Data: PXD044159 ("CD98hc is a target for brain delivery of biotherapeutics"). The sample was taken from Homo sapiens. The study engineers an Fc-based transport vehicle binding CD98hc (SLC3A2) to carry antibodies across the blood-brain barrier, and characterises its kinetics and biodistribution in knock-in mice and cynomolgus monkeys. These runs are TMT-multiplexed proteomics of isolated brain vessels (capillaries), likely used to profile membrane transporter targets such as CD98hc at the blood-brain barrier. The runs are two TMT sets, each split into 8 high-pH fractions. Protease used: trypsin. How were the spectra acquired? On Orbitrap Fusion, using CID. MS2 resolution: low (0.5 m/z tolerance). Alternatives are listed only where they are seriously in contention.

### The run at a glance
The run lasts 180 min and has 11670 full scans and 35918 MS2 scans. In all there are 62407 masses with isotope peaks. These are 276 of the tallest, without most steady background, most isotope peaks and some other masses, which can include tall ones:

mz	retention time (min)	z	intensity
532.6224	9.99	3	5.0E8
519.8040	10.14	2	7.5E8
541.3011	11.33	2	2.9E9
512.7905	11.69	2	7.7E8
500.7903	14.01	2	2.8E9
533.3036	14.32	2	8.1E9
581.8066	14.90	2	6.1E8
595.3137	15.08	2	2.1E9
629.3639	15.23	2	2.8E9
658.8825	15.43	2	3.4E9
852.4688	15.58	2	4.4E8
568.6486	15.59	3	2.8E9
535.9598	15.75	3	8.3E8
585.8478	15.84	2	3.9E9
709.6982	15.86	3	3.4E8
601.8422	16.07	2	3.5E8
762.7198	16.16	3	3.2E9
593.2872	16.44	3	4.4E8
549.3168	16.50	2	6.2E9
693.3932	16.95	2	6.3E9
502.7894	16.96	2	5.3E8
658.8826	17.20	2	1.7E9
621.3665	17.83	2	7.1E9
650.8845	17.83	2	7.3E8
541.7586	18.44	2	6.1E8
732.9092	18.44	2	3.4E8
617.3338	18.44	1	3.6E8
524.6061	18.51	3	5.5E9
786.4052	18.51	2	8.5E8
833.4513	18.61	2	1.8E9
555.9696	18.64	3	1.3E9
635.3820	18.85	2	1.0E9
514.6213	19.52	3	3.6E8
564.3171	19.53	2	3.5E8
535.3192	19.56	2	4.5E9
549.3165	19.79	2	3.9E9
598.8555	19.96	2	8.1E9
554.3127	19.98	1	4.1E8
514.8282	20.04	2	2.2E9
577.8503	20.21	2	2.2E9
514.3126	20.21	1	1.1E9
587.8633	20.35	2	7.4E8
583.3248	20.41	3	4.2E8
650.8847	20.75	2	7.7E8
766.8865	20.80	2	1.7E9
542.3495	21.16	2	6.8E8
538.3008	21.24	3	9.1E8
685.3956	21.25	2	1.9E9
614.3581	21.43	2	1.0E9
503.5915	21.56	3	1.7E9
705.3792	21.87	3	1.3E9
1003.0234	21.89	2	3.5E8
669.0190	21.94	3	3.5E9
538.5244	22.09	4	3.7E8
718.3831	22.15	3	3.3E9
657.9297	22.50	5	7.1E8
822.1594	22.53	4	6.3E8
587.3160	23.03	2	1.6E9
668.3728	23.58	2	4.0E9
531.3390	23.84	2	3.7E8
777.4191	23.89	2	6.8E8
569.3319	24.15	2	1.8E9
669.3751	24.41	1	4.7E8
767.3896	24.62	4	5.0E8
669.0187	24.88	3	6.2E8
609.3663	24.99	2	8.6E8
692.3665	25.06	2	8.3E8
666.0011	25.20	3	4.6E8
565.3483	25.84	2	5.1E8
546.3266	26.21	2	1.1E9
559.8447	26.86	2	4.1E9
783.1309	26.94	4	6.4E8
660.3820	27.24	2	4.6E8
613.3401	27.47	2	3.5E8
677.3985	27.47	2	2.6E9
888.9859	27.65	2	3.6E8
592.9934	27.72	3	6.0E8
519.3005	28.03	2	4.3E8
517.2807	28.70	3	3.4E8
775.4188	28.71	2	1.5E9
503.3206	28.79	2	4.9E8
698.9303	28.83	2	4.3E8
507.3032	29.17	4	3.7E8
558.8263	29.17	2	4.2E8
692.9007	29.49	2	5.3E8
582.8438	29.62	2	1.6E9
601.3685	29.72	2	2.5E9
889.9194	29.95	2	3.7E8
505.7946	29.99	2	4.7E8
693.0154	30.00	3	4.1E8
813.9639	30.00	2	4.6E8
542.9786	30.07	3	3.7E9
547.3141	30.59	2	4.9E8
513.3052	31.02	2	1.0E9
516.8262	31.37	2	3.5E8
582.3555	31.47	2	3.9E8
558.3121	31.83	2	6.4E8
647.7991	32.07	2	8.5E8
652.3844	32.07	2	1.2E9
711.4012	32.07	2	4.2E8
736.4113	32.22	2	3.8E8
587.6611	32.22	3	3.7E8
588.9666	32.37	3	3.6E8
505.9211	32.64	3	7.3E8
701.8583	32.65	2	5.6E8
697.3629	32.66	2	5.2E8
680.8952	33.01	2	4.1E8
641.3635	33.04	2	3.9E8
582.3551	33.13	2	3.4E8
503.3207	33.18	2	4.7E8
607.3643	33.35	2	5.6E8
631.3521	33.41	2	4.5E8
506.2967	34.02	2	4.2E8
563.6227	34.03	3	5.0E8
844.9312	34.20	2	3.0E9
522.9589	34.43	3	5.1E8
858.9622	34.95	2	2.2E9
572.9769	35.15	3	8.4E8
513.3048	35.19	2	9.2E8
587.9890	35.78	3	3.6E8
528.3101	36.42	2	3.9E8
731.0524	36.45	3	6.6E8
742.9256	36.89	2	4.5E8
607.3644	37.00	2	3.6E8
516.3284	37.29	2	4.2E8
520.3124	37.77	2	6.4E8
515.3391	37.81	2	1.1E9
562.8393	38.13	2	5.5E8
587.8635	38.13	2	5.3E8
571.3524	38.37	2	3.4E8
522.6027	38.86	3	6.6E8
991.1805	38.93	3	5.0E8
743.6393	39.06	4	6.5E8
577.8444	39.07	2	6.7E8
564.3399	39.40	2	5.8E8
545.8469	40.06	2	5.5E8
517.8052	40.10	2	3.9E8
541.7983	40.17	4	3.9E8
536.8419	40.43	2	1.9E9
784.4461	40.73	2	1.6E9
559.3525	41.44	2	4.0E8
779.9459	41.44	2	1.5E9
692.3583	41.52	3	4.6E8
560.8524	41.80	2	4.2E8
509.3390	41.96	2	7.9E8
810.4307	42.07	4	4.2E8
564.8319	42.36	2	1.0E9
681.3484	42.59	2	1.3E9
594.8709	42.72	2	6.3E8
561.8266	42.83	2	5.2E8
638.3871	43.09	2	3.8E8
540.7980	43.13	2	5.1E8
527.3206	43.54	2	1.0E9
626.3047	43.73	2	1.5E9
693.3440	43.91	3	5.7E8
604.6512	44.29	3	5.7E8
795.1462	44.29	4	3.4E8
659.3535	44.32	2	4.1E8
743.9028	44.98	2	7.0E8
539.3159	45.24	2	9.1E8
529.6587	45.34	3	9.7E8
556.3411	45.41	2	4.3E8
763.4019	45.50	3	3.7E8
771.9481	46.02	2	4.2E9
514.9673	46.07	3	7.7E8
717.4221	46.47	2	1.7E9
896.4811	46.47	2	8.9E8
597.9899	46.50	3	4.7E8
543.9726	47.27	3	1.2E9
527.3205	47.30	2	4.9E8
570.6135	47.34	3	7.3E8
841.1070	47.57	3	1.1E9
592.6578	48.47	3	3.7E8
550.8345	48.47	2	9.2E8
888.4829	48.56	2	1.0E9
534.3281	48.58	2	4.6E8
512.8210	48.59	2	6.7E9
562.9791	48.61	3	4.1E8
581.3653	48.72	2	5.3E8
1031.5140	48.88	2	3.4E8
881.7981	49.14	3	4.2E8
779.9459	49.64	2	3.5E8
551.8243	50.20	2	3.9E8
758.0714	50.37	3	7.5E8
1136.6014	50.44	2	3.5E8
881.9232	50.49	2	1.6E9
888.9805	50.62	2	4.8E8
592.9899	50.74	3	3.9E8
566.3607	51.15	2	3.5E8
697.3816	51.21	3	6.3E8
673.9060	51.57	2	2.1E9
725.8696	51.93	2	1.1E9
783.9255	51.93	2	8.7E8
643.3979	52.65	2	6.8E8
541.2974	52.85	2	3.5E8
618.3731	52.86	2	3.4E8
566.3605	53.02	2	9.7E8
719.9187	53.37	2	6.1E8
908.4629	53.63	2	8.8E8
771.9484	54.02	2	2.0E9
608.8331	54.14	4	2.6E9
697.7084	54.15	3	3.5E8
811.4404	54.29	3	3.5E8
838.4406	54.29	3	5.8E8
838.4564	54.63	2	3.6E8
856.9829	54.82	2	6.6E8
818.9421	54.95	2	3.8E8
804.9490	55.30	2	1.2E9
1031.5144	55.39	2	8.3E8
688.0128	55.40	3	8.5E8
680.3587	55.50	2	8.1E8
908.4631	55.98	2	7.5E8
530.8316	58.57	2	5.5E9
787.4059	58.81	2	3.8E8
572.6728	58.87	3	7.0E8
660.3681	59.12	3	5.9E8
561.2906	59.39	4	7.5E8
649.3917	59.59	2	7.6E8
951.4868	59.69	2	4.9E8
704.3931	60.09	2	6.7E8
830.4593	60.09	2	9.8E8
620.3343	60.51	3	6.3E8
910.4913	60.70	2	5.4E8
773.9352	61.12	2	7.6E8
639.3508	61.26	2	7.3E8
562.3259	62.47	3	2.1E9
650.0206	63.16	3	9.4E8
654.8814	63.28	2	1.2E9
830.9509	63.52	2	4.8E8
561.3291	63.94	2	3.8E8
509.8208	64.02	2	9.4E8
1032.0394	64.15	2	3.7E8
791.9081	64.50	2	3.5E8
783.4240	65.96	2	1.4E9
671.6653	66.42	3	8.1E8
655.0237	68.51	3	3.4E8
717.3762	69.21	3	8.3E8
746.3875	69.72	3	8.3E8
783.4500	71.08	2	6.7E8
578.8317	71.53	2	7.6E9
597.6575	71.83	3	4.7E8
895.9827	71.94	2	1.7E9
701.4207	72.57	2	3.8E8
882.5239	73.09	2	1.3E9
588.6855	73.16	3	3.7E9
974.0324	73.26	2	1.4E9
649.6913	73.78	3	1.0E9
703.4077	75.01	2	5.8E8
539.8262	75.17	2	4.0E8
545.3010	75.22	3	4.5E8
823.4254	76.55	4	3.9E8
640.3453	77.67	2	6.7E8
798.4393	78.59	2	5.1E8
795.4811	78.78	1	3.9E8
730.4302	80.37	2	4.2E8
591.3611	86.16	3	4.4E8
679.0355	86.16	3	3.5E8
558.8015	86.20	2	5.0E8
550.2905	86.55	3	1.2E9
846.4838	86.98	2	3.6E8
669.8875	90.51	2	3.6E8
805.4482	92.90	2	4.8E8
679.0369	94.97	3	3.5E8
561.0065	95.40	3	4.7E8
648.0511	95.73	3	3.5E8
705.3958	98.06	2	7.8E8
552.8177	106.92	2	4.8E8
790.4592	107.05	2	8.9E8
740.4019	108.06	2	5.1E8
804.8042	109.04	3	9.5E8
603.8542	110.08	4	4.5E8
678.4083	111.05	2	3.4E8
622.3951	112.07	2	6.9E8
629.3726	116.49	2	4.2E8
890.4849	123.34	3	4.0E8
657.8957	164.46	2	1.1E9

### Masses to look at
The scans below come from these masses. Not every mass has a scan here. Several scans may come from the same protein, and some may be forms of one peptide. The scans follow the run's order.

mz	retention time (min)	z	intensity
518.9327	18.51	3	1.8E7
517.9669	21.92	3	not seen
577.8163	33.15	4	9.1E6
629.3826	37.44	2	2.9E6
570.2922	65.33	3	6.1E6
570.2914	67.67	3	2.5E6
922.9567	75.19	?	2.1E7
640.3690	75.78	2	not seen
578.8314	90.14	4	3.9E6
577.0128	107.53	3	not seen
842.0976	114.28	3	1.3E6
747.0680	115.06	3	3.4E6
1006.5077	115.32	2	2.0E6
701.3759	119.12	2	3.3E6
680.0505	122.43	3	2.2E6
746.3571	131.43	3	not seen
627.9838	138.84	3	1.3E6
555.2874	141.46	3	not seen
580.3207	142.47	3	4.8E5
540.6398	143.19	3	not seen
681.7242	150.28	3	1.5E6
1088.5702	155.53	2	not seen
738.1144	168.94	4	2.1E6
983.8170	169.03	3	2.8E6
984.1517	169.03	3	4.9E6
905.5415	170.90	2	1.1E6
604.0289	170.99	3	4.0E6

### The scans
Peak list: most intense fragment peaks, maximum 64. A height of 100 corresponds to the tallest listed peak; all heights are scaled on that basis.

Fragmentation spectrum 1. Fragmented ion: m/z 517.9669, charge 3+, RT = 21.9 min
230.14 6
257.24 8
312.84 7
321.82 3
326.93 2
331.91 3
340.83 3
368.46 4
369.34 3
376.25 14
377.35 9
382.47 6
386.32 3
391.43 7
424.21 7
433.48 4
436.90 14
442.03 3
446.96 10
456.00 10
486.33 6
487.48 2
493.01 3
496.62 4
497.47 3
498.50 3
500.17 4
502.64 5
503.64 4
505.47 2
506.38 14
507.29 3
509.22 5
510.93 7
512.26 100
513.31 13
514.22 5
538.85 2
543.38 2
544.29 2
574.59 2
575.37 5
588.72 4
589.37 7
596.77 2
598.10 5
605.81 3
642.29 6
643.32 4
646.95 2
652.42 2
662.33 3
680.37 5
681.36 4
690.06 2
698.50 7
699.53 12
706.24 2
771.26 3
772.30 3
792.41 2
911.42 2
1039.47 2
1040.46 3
Peak labels:
y1	376.25
y2	513.31
y3	642.29
y4²⁺	386.32
y5²⁺	436.90
b3	543.38
b4	680.37
b4²⁺	340.83
b6²⁺	456.00
b7	1039.47
b8²⁺	588.72
b4-H2O	662.33
b6-H2O²⁺	446.96
precursor-H2O³⁺	512.26
y2+i	514.22
Suggested sequence: [TMT6plex]-ILSHTEEHK[TMT6plex] (99%)

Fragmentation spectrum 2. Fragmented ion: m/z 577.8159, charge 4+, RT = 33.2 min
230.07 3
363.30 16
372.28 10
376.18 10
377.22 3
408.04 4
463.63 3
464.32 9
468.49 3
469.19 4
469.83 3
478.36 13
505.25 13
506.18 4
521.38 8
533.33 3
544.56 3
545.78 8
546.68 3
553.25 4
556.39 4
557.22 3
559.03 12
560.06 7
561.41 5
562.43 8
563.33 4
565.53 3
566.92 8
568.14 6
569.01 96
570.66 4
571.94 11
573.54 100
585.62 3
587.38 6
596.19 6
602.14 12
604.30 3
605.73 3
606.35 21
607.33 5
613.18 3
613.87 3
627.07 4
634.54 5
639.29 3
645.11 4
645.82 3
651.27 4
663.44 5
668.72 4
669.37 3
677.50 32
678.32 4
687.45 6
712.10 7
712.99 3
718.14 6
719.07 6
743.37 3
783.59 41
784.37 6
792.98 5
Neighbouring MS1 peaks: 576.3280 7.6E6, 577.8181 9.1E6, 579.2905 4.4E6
Peak labels:
y1	376.18
y2	505.25
y3	606.35
y4	743.37
y6²⁺	478.36
b3	556.39
b8²⁺	521.38
b11²⁺	677.50
b13²⁺	783.59
b15³⁺	602.14
a2 or y4²⁺	372.28
precursor-H2O⁴⁺	573.54
y1+i	377.22
y2+i	506.18
y3+i	607.33
Suggested sequence: [TMT6plex]-GIRPAPGYPSQPDHTEK[TMT6plex] (99%)

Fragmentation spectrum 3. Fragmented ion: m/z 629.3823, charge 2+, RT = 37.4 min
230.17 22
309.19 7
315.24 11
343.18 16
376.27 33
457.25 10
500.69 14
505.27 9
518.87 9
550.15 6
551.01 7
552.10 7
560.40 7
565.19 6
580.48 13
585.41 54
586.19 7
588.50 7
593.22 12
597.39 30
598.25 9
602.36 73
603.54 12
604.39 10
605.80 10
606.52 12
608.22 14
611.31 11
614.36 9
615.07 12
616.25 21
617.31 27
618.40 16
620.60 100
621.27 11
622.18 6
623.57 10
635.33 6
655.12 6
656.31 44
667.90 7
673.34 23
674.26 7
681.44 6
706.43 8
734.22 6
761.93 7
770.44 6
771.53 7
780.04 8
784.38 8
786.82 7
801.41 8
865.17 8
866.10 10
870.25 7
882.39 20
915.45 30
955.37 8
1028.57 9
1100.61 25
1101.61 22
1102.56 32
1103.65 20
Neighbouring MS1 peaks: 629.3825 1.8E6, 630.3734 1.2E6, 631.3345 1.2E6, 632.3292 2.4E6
Peak labels:
y1	376.27
y2	505.27
y3	602.36
y4	673.34
y5	801.41
y6	915.45
b1	343.18
b2	457.25
b3	585.41
b4	656.31
b6	882.39
y5-NH3	784.38
a1	315.24
precursor-H2O²⁺	620.60
y3+i	603.54
y4+i	674.26
Suggested sequence: [TMT6plex]-LNQAPEK[TMT6plex] (99%)

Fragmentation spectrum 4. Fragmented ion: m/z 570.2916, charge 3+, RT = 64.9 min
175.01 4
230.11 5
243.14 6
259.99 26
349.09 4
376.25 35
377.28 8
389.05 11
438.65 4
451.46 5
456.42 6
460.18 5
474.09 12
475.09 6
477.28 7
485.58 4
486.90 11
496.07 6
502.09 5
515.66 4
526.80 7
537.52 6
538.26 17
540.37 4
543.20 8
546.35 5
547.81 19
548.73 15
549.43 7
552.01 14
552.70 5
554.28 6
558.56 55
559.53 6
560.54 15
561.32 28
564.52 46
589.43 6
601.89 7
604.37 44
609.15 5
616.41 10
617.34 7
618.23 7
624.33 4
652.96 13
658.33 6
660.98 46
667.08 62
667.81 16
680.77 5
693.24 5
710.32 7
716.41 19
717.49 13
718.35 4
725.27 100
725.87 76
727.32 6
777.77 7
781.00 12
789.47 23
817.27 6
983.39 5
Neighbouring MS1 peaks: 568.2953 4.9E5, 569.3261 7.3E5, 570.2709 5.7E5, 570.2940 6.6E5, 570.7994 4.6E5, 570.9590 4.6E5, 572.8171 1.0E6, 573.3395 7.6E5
Peak labels:
y1	376.25
y2	477.28
y3	624.33
y7²⁺	547.81
y8²⁺	604.37
y9²⁺	660.98
y10²⁺	725.27
y11²⁺	789.47
b2	259.99
b3	389.05
b4	502.09
b9²⁺	543.20
b11²⁺	667.08
y2-NH3	460.18
y10-H2O²⁺	716.41
y6²⁺ or a4	474.09
precursor-H2O³⁺	564.52
y1+i	377.28
Suggested sequence: MQELLM[Oxidation]AHDFTK[TMT6plex] (99%)

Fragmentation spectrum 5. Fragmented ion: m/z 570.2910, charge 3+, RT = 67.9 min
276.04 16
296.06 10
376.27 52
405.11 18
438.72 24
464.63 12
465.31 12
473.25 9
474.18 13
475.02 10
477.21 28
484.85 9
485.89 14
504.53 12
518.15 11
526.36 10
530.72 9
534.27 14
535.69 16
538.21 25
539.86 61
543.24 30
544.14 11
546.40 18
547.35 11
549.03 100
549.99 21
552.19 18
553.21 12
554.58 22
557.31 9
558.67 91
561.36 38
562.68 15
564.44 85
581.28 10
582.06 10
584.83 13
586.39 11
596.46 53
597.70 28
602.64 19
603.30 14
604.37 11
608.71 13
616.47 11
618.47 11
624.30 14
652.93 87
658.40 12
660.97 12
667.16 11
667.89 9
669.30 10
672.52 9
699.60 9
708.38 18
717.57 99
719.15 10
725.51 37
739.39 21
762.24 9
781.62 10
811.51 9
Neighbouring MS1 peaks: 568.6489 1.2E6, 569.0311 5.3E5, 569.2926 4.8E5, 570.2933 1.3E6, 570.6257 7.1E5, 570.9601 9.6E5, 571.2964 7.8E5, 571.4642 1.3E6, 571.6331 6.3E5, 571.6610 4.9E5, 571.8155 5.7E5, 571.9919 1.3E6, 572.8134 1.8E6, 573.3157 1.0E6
The same precursor as scan 4, but 3 min later. A modification may sit on another residue here, which would move the fragments between the two sites. Recurring here: scan 4's b9²⁺, y1 and y3.
Peak labels:
y1	376.27
y3	624.30
y4	739.39
y7²⁺	539.86
y8²⁺	596.46
y9²⁺	652.93
y10²⁺	717.57
y11²⁺	781.62
b2	276.04
b3	405.11
b4	518.15
b6	762.24
b8²⁺	485.89
b9²⁺	543.24
precursor-H2O³⁺	564.44
Suggested sequence: M[Oxidation]QELLMAHDFTK[TMT6plex] (99%)

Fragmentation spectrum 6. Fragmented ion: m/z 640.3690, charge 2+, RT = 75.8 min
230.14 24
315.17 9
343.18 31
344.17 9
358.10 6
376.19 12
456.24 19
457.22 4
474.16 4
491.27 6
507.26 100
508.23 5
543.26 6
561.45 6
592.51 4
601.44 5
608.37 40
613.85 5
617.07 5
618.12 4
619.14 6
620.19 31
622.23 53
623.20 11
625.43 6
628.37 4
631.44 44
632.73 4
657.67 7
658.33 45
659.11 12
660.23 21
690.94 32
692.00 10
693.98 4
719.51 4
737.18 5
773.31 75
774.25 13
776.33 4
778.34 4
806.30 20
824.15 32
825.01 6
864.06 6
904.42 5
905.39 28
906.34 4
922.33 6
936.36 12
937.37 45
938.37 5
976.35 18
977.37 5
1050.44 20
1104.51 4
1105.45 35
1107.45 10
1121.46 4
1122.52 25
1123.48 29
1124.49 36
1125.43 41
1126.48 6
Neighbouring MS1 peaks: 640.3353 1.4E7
Peak labels:
y1	376.19
y2	507.26
y3	622.23
y4	737.18
y5	824.15
y6	937.37
b1	343.18
b2	456.24
b3	543.26
b4	658.33
b5	773.31
b6	904.42
y1-H2O	358.10
y5-H2O	806.30
a1	315.17
precursor-H2O²⁺	631.44
b2+i	457.22
y2+i	508.23
y3+i	623.20
b5+i	774.25
y5+i	825.01
y6+i	938.37
Suggested sequence: [TMT6plex]-LLSDDMK[TMT6plex] (99%)

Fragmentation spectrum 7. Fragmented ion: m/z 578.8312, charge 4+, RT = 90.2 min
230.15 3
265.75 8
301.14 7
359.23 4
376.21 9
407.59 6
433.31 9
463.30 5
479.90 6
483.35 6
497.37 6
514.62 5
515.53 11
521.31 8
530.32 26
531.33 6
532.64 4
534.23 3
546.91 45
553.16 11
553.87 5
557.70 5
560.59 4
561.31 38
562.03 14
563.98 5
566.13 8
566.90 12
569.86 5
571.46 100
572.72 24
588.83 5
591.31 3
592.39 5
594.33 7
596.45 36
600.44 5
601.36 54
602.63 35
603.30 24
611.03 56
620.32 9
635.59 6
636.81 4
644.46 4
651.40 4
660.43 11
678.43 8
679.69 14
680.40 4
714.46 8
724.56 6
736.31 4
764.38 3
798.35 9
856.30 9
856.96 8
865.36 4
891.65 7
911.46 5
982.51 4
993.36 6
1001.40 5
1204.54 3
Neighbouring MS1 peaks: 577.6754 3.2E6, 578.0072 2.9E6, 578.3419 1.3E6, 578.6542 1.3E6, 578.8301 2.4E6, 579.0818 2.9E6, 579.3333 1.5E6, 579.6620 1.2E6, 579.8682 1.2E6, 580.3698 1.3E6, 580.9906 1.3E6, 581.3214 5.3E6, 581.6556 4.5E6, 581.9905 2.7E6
Peak labels:
y1	376.21
y3	601.36
y4²⁺	479.90
y5²⁺	561.31
y6²⁺	611.03
y7²⁺	660.43
y8²⁺	724.56
b6	736.31
b7	865.36
b7²⁺	433.31
b8	993.36
b8²⁺	497.37
b9²⁺	546.91
b10²⁺	596.45
b12²⁺	856.30
b12³⁺	571.46
y1-NH3	359.23
Suggested sequence: HNLEELEQVVYK[TMT6plex]PQK[TMT6plex] (99%)

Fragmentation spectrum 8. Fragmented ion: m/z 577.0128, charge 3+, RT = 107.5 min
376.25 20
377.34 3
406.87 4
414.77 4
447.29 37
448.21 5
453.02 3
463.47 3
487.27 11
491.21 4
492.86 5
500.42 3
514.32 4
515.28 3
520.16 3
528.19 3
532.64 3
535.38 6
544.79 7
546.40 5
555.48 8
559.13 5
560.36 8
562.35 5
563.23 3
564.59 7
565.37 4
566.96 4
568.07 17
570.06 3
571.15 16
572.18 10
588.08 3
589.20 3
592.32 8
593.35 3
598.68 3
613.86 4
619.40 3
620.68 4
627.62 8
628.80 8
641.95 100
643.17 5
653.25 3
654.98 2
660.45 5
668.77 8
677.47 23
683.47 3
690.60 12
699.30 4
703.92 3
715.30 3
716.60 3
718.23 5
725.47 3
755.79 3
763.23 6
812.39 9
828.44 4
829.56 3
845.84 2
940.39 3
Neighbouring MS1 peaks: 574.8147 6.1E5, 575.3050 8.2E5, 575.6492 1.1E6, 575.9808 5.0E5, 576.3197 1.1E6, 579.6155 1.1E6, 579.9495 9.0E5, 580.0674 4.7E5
Peak labels:
y1	376.25
y2	447.29
y3	546.40
y4	660.45
b5	812.39
b9²⁺	641.95
b10²⁺	677.47
precursor-H2O³⁺	571.15
y1+i	377.34
y2+i	448.21
Suggested sequence: [TMT6plex]-VQELIQENVAK[TMT6plex] (99%)

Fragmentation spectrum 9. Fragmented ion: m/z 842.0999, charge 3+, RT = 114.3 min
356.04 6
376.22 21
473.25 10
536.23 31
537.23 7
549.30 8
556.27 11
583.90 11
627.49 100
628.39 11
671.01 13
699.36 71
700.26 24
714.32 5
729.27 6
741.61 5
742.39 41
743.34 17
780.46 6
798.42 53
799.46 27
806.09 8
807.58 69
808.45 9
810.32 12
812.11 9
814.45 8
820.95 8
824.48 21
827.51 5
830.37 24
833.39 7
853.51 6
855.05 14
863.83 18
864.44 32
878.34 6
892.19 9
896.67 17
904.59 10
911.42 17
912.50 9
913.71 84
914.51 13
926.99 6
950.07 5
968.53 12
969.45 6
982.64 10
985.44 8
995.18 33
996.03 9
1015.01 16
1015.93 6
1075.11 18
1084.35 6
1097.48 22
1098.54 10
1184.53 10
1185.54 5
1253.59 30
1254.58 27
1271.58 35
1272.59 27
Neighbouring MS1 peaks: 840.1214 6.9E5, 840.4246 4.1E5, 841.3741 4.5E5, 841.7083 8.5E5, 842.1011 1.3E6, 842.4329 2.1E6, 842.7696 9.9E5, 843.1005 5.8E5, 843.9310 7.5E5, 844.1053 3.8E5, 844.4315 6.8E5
Peak labels:
y1	376.22
y2	536.23
y3	699.36
y4	798.42
y5	911.42
y8	1253.59
y9²⁺	671.01
y13²⁺	892.19
y15²⁺	985.44
b4	556.27
b6	742.39
b8	968.53
b9	1097.48
b9²⁺	549.30
b10	1184.53
b11	1271.58
b14²⁺	807.58
b15²⁺	863.83
b16²⁺	913.71
b17²⁺	995.18
b18²⁺	1075.11
y4-H2O	780.46
b10-H2O²⁺	583.90
b15-H2O²⁺	855.05
b16-H2O²⁺	904.59
y2+i	537.23
y3+i	700.26
b6+i	743.34
y4+i	799.46
y5+i	912.50
b8+i	969.45
b9+i	1098.54
b10+i	1185.54
y8+i	1254.58
b11+i	1272.59
Suggested sequence: [TMT6plex]-AVGVADPEESSPNMIVYC[Carbamidomethyl]K[TMT6plex] (99%)

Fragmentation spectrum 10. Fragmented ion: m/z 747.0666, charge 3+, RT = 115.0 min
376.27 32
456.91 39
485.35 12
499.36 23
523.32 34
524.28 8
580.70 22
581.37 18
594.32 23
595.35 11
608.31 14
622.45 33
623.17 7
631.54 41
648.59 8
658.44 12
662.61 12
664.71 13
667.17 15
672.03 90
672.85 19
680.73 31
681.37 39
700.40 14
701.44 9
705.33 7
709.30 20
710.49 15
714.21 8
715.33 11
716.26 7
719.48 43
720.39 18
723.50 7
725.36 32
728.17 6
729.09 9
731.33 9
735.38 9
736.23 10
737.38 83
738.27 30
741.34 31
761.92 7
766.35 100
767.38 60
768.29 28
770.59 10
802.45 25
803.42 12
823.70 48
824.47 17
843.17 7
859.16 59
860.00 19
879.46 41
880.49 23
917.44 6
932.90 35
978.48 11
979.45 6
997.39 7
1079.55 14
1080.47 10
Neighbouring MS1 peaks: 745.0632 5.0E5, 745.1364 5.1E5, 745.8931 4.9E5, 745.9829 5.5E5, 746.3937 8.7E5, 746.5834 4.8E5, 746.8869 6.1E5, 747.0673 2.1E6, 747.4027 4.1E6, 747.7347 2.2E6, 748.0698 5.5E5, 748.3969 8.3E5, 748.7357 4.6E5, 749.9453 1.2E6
Peak labels:
y1	376.27
y2	523.32
y3	594.32
y4	709.30
y5	766.35
y6	879.46
y7	978.48
y8	1079.55
y11²⁺	770.59
b4	700.40
b6	997.39
b6²⁺	499.36
b7²⁺	580.70
b8²⁺	631.54
b9²⁺	680.73
b10²⁺	737.38
b12²⁺	823.70
b13²⁺	859.16
b14²⁺	932.90
precursor-H2O³⁺	741.34
y2+i	524.28
y3+i	595.35
y5+i	767.38
y6+i	880.49
y8+i	1080.47
Suggested sequence: [TMT6plex]-VIEEC[Carbamidomethyl]HYTVLGDAFK[TMT6plex] (99%)

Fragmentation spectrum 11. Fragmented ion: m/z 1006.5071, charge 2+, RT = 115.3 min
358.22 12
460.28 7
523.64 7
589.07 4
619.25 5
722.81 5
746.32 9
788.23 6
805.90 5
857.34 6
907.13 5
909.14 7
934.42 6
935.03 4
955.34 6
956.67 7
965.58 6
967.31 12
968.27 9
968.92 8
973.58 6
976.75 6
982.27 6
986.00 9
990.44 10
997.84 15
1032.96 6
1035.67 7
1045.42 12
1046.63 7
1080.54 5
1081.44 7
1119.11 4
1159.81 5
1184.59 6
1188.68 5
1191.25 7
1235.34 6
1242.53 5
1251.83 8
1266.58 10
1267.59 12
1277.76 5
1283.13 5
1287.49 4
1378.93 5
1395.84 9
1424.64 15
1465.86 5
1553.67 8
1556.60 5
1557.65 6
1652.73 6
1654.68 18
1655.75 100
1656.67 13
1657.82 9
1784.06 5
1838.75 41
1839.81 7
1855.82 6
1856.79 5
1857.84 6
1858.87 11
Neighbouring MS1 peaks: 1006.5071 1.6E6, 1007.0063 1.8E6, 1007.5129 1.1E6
Peak labels:
y4	460.28
y5	589.07
y8	967.31
y9	1080.54
y10	1266.58
y12	1557.65
y13	1654.68
b1	358.22
b4	746.32
b6	1045.42
b8-H2O	1277.76
a8	1267.59
y8+i	968.27
Suggested sequence: [TMT6plex]-QPYQWLSYQEVADR (90%)

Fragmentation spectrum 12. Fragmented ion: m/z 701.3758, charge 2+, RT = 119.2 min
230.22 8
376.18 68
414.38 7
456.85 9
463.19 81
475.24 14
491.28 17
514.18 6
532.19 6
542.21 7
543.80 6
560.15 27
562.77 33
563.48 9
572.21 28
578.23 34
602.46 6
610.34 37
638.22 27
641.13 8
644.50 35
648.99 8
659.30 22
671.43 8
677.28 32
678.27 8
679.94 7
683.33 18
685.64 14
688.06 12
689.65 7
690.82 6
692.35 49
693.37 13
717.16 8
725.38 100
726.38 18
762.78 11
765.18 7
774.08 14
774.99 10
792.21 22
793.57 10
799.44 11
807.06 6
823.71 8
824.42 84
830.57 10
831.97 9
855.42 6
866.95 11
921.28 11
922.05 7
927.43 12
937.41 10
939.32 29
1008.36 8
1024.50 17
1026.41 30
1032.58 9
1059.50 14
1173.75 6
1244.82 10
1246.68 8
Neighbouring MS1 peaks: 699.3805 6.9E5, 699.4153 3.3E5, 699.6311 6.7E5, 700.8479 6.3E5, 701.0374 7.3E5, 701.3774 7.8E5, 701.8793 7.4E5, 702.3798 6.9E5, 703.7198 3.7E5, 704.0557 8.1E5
Peak labels:
y1	376.18
y2	463.19
y3	610.34
y4	725.38
y5	824.42
y6	937.41
y7	1024.50
b5	578.23
b6	677.28
b7	792.21
b8	939.32
b9	1026.41
b5-H2O	560.15
b6-H2O	659.30
b8-H2O	921.28
b9-H2O	1008.36
precursor-H2O²⁺	692.35
b6+i	678.27
y4+i	726.38
Suggested sequence: TFESLVDFSK[TMT6plex] (99%)

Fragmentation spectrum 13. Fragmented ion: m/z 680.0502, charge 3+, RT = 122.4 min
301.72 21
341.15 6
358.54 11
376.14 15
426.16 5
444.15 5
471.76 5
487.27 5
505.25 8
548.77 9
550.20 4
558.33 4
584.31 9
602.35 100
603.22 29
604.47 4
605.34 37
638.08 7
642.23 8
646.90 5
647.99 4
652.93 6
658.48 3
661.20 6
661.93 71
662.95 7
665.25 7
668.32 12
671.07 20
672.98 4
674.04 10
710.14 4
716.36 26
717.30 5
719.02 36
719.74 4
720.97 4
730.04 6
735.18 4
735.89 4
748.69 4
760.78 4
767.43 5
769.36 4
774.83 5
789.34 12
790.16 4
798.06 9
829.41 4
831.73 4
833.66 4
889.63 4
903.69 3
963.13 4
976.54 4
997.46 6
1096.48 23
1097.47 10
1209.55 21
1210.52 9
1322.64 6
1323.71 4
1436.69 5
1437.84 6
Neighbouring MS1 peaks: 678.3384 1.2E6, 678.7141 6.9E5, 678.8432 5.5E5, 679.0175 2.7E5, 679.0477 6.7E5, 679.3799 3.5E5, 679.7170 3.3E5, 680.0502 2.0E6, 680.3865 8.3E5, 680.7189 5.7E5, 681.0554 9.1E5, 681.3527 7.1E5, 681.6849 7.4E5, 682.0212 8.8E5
Peak labels:
y1	376.14
y2	505.25
y3	602.35
y3²⁺	301.72
y4	716.36
y4²⁺	358.54
y5	829.41
y6²⁺	471.76
y12²⁺	769.36
y13²⁺	798.06
y14²⁺	833.66
b5	444.15
b7	558.33
b11	997.46
b12	1096.48
b12²⁺	548.77
b13	1209.55
b13²⁺	605.34
b14	1322.64
b14²⁺	661.93
b15	1436.69
b15²⁺	719.02
b16²⁺	767.43
y2-H2O	487.27
y3-H2O	584.31
b5-H2O	426.16
b14-H2O²⁺	652.93
y13-NH3²⁺ or y13-H2O²⁺	789.34
precursor-H2O³⁺	674.04
y3+i	603.22
y4+i	717.30
b12+i	1097.47
b13+i	1210.52
b14+i	1323.71
b15+i	1437.84
Suggested sequence: TLASAGGPDNLVLLNPEK[TMT6plex] (99%)

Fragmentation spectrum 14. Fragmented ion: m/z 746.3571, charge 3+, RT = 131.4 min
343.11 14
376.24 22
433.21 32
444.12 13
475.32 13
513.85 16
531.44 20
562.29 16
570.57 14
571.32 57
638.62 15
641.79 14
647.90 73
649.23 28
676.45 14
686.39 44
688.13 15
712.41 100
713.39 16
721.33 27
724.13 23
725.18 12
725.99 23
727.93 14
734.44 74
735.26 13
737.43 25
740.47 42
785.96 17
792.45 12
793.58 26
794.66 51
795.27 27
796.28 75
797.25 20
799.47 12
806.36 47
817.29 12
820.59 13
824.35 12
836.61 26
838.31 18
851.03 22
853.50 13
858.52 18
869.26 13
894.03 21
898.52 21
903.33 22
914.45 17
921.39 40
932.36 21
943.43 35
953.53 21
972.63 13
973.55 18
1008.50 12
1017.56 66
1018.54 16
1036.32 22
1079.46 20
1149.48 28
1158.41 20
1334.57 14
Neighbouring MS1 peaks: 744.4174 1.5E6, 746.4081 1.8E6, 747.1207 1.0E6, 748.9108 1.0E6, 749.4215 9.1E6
Peak labels: none
Suggested sequence: unidentified

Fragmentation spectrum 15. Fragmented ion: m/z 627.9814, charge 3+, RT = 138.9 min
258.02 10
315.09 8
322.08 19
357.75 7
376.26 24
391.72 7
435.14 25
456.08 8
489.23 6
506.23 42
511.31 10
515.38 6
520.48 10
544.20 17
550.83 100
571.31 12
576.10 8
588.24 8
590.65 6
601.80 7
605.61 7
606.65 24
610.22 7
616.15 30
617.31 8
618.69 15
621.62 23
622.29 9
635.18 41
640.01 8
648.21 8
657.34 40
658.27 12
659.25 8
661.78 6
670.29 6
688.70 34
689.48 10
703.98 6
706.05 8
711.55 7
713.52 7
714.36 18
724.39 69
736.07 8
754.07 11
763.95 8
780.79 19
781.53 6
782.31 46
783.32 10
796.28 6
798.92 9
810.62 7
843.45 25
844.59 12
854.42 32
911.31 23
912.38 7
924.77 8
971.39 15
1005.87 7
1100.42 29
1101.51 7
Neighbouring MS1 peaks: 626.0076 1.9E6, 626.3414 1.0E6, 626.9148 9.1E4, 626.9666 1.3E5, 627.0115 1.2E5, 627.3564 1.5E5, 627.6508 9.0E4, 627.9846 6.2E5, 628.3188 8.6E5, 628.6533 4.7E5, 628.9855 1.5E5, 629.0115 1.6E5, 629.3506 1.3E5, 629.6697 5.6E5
Peak labels:
y2	322.08
y3	435.14
y4	506.23
y5	635.18
y6	782.31
y6²⁺	391.72
y7	911.31
y7²⁺	456.08
y8²⁺	520.48
b2	544.20
b3	657.34
b4	714.36
b5	843.45
b6	971.39
b7	1100.42
b7²⁺	550.83
b9²⁺	688.70
b10²⁺	724.39
b11²⁺	780.79
b12²⁺	854.42
y4-NH3	489.23
y8-H2O²⁺	511.31
precursor-H2O³⁺	622.29
b3+i	658.27
y6+i	783.32
b5+i	844.59
y7+i	912.38
b7+i	1101.51
Suggested sequence: [TMT6plex]-WQIGEQEFEALM[Oxidation]R (99%)

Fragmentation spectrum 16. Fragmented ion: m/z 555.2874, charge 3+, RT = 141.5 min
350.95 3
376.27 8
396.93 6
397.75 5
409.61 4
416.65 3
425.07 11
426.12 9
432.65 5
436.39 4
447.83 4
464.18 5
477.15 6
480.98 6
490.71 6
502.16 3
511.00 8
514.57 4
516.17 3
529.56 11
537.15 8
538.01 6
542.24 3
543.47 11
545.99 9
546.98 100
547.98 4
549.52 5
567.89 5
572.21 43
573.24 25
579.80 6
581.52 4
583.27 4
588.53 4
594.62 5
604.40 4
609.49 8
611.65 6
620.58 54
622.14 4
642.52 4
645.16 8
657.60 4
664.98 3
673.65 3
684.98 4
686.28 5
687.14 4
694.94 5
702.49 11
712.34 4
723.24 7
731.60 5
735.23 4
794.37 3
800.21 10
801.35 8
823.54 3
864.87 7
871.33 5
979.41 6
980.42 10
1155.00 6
Peak labels:
y3	425.07
y4	572.21
y6	800.21
y7	871.33
y7²⁺	436.39
b7	979.41
b8²⁺	546.98
b9²⁺	620.58
Suggested sequence: [TMT6plex]-ISEYAADIFYSR (90%)

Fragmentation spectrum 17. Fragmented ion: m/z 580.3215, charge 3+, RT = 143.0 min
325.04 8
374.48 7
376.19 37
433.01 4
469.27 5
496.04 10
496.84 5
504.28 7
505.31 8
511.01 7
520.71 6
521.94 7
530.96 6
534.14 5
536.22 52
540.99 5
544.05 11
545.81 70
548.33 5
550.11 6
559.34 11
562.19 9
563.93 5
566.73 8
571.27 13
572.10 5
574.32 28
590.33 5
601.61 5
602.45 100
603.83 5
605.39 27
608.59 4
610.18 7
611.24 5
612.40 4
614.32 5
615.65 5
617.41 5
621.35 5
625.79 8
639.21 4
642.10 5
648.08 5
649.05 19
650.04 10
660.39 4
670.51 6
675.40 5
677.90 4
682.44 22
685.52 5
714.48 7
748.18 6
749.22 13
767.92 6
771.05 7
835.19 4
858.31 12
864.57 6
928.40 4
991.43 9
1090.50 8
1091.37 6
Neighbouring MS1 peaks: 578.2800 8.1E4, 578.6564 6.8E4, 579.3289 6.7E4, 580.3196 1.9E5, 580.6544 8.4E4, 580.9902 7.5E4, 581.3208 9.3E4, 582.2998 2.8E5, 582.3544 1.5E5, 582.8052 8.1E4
Peak labels:
y1	376.19
y2	536.22
y3²⁺	325.04
b5	749.22
b7	991.43
b8	1090.50
b8²⁺	545.81
b9²⁺	602.45
b10²⁺	682.44
y6²⁺ or b7²⁺	496.04
precursor-H2O³⁺	574.32
b8+i	1091.37
Suggested sequence: [TMT6plex]-DFAGELEVLC[Carbamidomethyl]K[TMT6plex] (98%)

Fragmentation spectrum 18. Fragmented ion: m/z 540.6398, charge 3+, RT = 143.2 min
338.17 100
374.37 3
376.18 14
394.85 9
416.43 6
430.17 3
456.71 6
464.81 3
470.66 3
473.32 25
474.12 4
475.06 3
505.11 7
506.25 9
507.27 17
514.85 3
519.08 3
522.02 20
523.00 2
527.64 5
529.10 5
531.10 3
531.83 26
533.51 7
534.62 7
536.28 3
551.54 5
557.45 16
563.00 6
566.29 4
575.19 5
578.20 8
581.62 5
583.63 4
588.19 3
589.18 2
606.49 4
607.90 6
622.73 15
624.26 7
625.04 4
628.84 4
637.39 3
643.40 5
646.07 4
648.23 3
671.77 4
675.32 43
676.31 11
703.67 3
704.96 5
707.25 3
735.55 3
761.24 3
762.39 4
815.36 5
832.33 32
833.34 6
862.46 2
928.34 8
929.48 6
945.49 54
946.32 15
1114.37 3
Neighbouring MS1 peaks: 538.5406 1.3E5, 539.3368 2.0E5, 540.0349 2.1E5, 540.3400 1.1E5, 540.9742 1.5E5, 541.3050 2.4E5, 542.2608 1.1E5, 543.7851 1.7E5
Peak labels:
y1	376.18
y2	507.27
y3	578.20
y4	675.32
y4²⁺	338.17
y5²⁺	394.85
y6²⁺	430.17
y9²⁺	607.90
b5	648.23
b6	761.24
b7	832.33
b8	945.49
b8²⁺	473.32
b9²⁺	522.02
b10²⁺	557.45
b11²⁺	622.73
y4+i	676.31
b7+i	833.34
b8+i	946.32
Suggested sequence: NYQLELALPAMK[TMT6plex] (99%)

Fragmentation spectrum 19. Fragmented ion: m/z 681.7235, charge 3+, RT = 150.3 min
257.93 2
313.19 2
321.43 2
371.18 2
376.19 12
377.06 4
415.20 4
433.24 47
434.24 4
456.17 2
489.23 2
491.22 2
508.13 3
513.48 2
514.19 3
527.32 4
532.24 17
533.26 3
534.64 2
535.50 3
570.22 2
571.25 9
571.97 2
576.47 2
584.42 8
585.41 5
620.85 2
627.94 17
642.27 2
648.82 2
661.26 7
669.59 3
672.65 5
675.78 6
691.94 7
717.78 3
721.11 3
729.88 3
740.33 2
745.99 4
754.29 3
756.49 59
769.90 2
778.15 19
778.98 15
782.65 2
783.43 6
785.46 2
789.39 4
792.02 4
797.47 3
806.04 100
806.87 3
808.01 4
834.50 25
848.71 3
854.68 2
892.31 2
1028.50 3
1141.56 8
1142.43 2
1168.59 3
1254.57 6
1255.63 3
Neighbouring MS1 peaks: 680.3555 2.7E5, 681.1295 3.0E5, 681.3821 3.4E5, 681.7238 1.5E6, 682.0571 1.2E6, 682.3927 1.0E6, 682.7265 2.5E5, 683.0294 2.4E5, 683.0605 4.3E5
Peak labels:
y1	376.19
y2	433.24
y3	532.24
y4	661.26
y5	789.39
b3	527.32
b7	1028.50
b8	1141.56
b8²⁺	571.25
b9	1254.57
b9²⁺	627.94
b10²⁺	691.94
b11²⁺	756.49
b12²⁺	806.04
b13²⁺	834.50
y2-H2O	415.20
y1+i	377.06
y2+i	434.24
y3+i	533.26
b8+i	1142.43
b9+i	1255.63
Suggested sequence: [TMT6plex]-LLAPDC[Carbamidomethyl]EIIQEVGK[TMT6plex] (99%)

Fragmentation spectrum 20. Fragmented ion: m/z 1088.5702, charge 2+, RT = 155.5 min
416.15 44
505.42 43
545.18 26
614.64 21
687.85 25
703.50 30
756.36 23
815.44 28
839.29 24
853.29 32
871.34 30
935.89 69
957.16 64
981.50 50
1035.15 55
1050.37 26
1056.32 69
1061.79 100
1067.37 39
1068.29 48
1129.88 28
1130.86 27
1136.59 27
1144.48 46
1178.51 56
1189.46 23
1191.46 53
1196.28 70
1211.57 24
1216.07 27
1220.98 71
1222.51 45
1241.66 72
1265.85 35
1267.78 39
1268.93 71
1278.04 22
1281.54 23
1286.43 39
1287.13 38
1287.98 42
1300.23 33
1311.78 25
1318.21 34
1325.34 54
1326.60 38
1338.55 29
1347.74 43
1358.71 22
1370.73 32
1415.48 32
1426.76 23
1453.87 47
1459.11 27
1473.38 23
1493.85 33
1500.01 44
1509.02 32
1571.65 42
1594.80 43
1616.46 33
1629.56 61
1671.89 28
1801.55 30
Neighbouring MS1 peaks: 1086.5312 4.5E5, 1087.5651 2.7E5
Peak labels: none
Suggested sequence: no confident match

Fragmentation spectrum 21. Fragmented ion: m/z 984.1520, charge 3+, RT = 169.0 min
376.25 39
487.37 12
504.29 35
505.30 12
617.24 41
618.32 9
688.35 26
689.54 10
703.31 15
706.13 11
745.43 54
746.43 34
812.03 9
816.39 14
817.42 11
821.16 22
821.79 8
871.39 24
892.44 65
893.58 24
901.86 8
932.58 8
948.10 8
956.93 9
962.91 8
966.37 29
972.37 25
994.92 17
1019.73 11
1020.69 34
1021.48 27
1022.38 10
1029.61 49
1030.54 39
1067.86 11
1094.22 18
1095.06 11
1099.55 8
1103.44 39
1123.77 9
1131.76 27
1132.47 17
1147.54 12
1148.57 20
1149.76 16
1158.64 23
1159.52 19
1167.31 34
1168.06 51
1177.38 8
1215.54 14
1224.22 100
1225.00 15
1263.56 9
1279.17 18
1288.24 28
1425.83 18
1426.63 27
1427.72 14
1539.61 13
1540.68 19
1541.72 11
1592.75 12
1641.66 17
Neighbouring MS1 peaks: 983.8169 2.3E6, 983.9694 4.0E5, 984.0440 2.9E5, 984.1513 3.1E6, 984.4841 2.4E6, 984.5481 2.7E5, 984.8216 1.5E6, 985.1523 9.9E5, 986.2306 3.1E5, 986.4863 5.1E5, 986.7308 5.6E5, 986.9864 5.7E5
Peak labels: none
Suggested sequence: unknown

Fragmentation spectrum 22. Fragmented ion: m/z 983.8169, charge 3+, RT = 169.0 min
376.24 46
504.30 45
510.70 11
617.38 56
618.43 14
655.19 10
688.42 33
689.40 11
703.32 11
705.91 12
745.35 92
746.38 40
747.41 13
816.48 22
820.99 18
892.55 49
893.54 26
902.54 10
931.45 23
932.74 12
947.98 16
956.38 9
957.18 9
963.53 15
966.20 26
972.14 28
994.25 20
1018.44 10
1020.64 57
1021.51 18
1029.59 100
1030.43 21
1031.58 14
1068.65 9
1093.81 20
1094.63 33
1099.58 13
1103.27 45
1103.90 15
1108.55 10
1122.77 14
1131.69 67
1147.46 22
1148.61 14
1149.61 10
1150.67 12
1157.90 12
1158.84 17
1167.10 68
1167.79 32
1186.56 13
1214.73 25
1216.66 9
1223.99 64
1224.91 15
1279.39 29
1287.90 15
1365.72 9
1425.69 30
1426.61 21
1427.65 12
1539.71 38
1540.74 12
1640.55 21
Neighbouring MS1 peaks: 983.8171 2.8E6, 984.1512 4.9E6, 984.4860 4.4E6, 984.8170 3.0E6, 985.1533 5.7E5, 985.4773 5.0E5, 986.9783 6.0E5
Peak labels:
y1	376.24
y2	504.30
y3	617.38
y4	688.42
y5	745.35
y6	892.55
y7	963.53
y8	1020.64
y9	1149.61
y11²⁺	705.91
b4	703.32
b5	816.48
b6	931.45
b7	1018.44
b8	1147.46
b10	1425.69
b11	1539.71
b12²⁺	820.99
b15²⁺	994.25
b16²⁺	1029.59
b17²⁺	1103.27
b18²⁺	1131.69
b19²⁺	1167.10
b21²⁺	1287.90
b14-H2O²⁺	956.38
b20-H2O²⁺	1214.73
y20²⁺ or b20²⁺	1223.99
y3+i	618.43
y4+i	689.40
y5+i	746.38
y6+i	893.54
y8+i	1021.51
b8+i	1148.61
b10+i	1426.61
b11+i	1540.74
Suggested sequence: [TMT6plex]-LC[Carbamidomethyl]SLLDSEDYNTC[Carbamidomethyl]EGAFGALQK[TMT6plex] (99%)

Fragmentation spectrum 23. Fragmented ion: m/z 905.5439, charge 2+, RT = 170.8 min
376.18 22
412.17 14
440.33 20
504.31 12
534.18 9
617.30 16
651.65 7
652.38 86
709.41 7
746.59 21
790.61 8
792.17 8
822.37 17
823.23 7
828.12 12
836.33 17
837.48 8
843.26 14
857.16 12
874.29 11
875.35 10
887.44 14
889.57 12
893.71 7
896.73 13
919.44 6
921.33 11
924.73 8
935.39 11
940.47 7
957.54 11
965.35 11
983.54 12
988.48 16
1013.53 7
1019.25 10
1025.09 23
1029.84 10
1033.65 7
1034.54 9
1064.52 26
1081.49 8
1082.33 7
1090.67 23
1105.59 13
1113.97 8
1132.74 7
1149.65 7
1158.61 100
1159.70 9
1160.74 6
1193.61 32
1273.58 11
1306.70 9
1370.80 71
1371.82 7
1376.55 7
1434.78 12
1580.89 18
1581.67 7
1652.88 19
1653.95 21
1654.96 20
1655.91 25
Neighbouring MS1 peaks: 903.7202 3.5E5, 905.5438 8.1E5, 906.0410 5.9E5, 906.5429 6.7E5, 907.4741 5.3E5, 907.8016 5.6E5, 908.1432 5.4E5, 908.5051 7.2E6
Peak labels:
y1	376.18
y2	504.31
y3	617.30
y6	988.48
y8	1158.61
y9	1273.58
y10	1370.80
b2	440.33
b4	652.38
b6	822.37
b7	935.39
b8	1064.52
b9	1193.61
b10	1306.70
b11	1434.78
a2	412.17
precursor-H2O²⁺	896.73
b6+i	823.23
y8+i	1159.70
y10+i	1371.82
Suggested sequence: [TMT6plex]-PLPDAVLEELQK[TMT6plex] (99%)

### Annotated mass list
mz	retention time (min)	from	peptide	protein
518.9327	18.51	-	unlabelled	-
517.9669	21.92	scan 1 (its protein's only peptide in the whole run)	[TMT6plex]-ILSHTEEHK[TMT6plex]	HACD2 (rests on one peptide)
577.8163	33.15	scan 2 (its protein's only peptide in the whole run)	[TMT6plex]-GIRPAPGYPSQPDHTEK[TMT6plex]	MTR (rests on one peptide)
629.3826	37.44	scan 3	[TMT6plex]-LNQAPEK[TMT6plex]	SBF2
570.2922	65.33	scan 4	MQELLM[Oxidation]AHDFTK[TMT6plex]	EHD2
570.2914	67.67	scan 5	M[Oxidation]QELLMAHDFTK[TMT6plex]	EHD2
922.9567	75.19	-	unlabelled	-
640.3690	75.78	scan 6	[TMT6plex]-LLSDDMK[TMT6plex]	ACSL6
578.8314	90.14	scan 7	HNLEELEQVVYK[TMT6plex]PQK[TMT6plex]	RIGI
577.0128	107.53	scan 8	[TMT6plex]-VQELIQENVAK[TMT6plex]	SBF2
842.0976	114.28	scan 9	[TMT6plex]-AVGVADPEESSPNMIVYC[Carbamidomethyl]K[TMT6plex]	RGS6
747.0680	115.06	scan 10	[TMT6plex]-VIEEC[Carbamidomethyl]HYTVLGDAFK[TMT6plex]	RIGI
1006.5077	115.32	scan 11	[TMT6plex]-QPYQWLSYQEVADR	ACSL6
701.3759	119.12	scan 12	TFESLVDFSK[TMT6plex]	HADH
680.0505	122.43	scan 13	TLASAGGPDNLVLLNPEK[TMT6plex]	ADD1
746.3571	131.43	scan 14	unlabelled	-
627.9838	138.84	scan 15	[TMT6plex]-WQIGEQEFEALM[Oxidation]R	ADD1
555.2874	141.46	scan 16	[TMT6plex]-ISEYAADIFYSR	USP48
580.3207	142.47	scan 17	[TMT6plex]-DFAGELEVLC[Carbamidomethyl]K[TMT6plex]	TEK (or a close relative)
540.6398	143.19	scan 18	NYQLELALPAMK[TMT6plex]	RIGI
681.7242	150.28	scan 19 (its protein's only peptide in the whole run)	[TMT6plex]-LLAPDC[Carbamidomethyl]EIIQEVGK[TMT6plex]	EXOSC3 (rests on one peptide)
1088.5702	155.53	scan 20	unlabelled	-
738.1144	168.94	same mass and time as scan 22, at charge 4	[TMT6plex]-LC[Carbamidomethyl]SLLDSEDYNTC[Carbamidomethyl]EGAFGALQK[TMT6plex]	TNPO1
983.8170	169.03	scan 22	[TMT6plex]-LC[Carbamidomethyl]SLLDSEDYNTC[Carbamidomethyl]EGAFGALQK[TMT6plex]	TNPO1
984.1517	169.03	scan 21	unlabelled	-
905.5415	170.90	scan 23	[TMT6plex]-PLPDAVLEELQK[TMT6plex]	SKIC3
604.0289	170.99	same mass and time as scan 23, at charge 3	[TMT6plex]-PLPDAVLEELQK[TMT6plex]	SKIC3

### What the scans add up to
- Scans 3 and 8: 2 peptides of Myotubularin-related protein 13 (SBF2, Q86WG5). These scans cover residues 501-511 and 1653-1659 of its 1849 residues.
- Scans 6 and 11: 2 peptides of Long-chain-fatty-acid--CoA ligase 6 (ACSL6, Q9UKU0). These scans cover residues 116-129 and 350-356 of its 697 residues.
- Scans 7, 10 and 18: 3 peptides of Antiviral innate immune response receptor RIG-I (RIGI, O95786). These scans cover residues 245-256, 444-458 and 825-839 of its 925 residues.
- Scans 13 and 15: 2 peptides of Alpha-adducin (ADD1, P35611). These scans cover residues 331-348 and 370-382 of its 737 residues.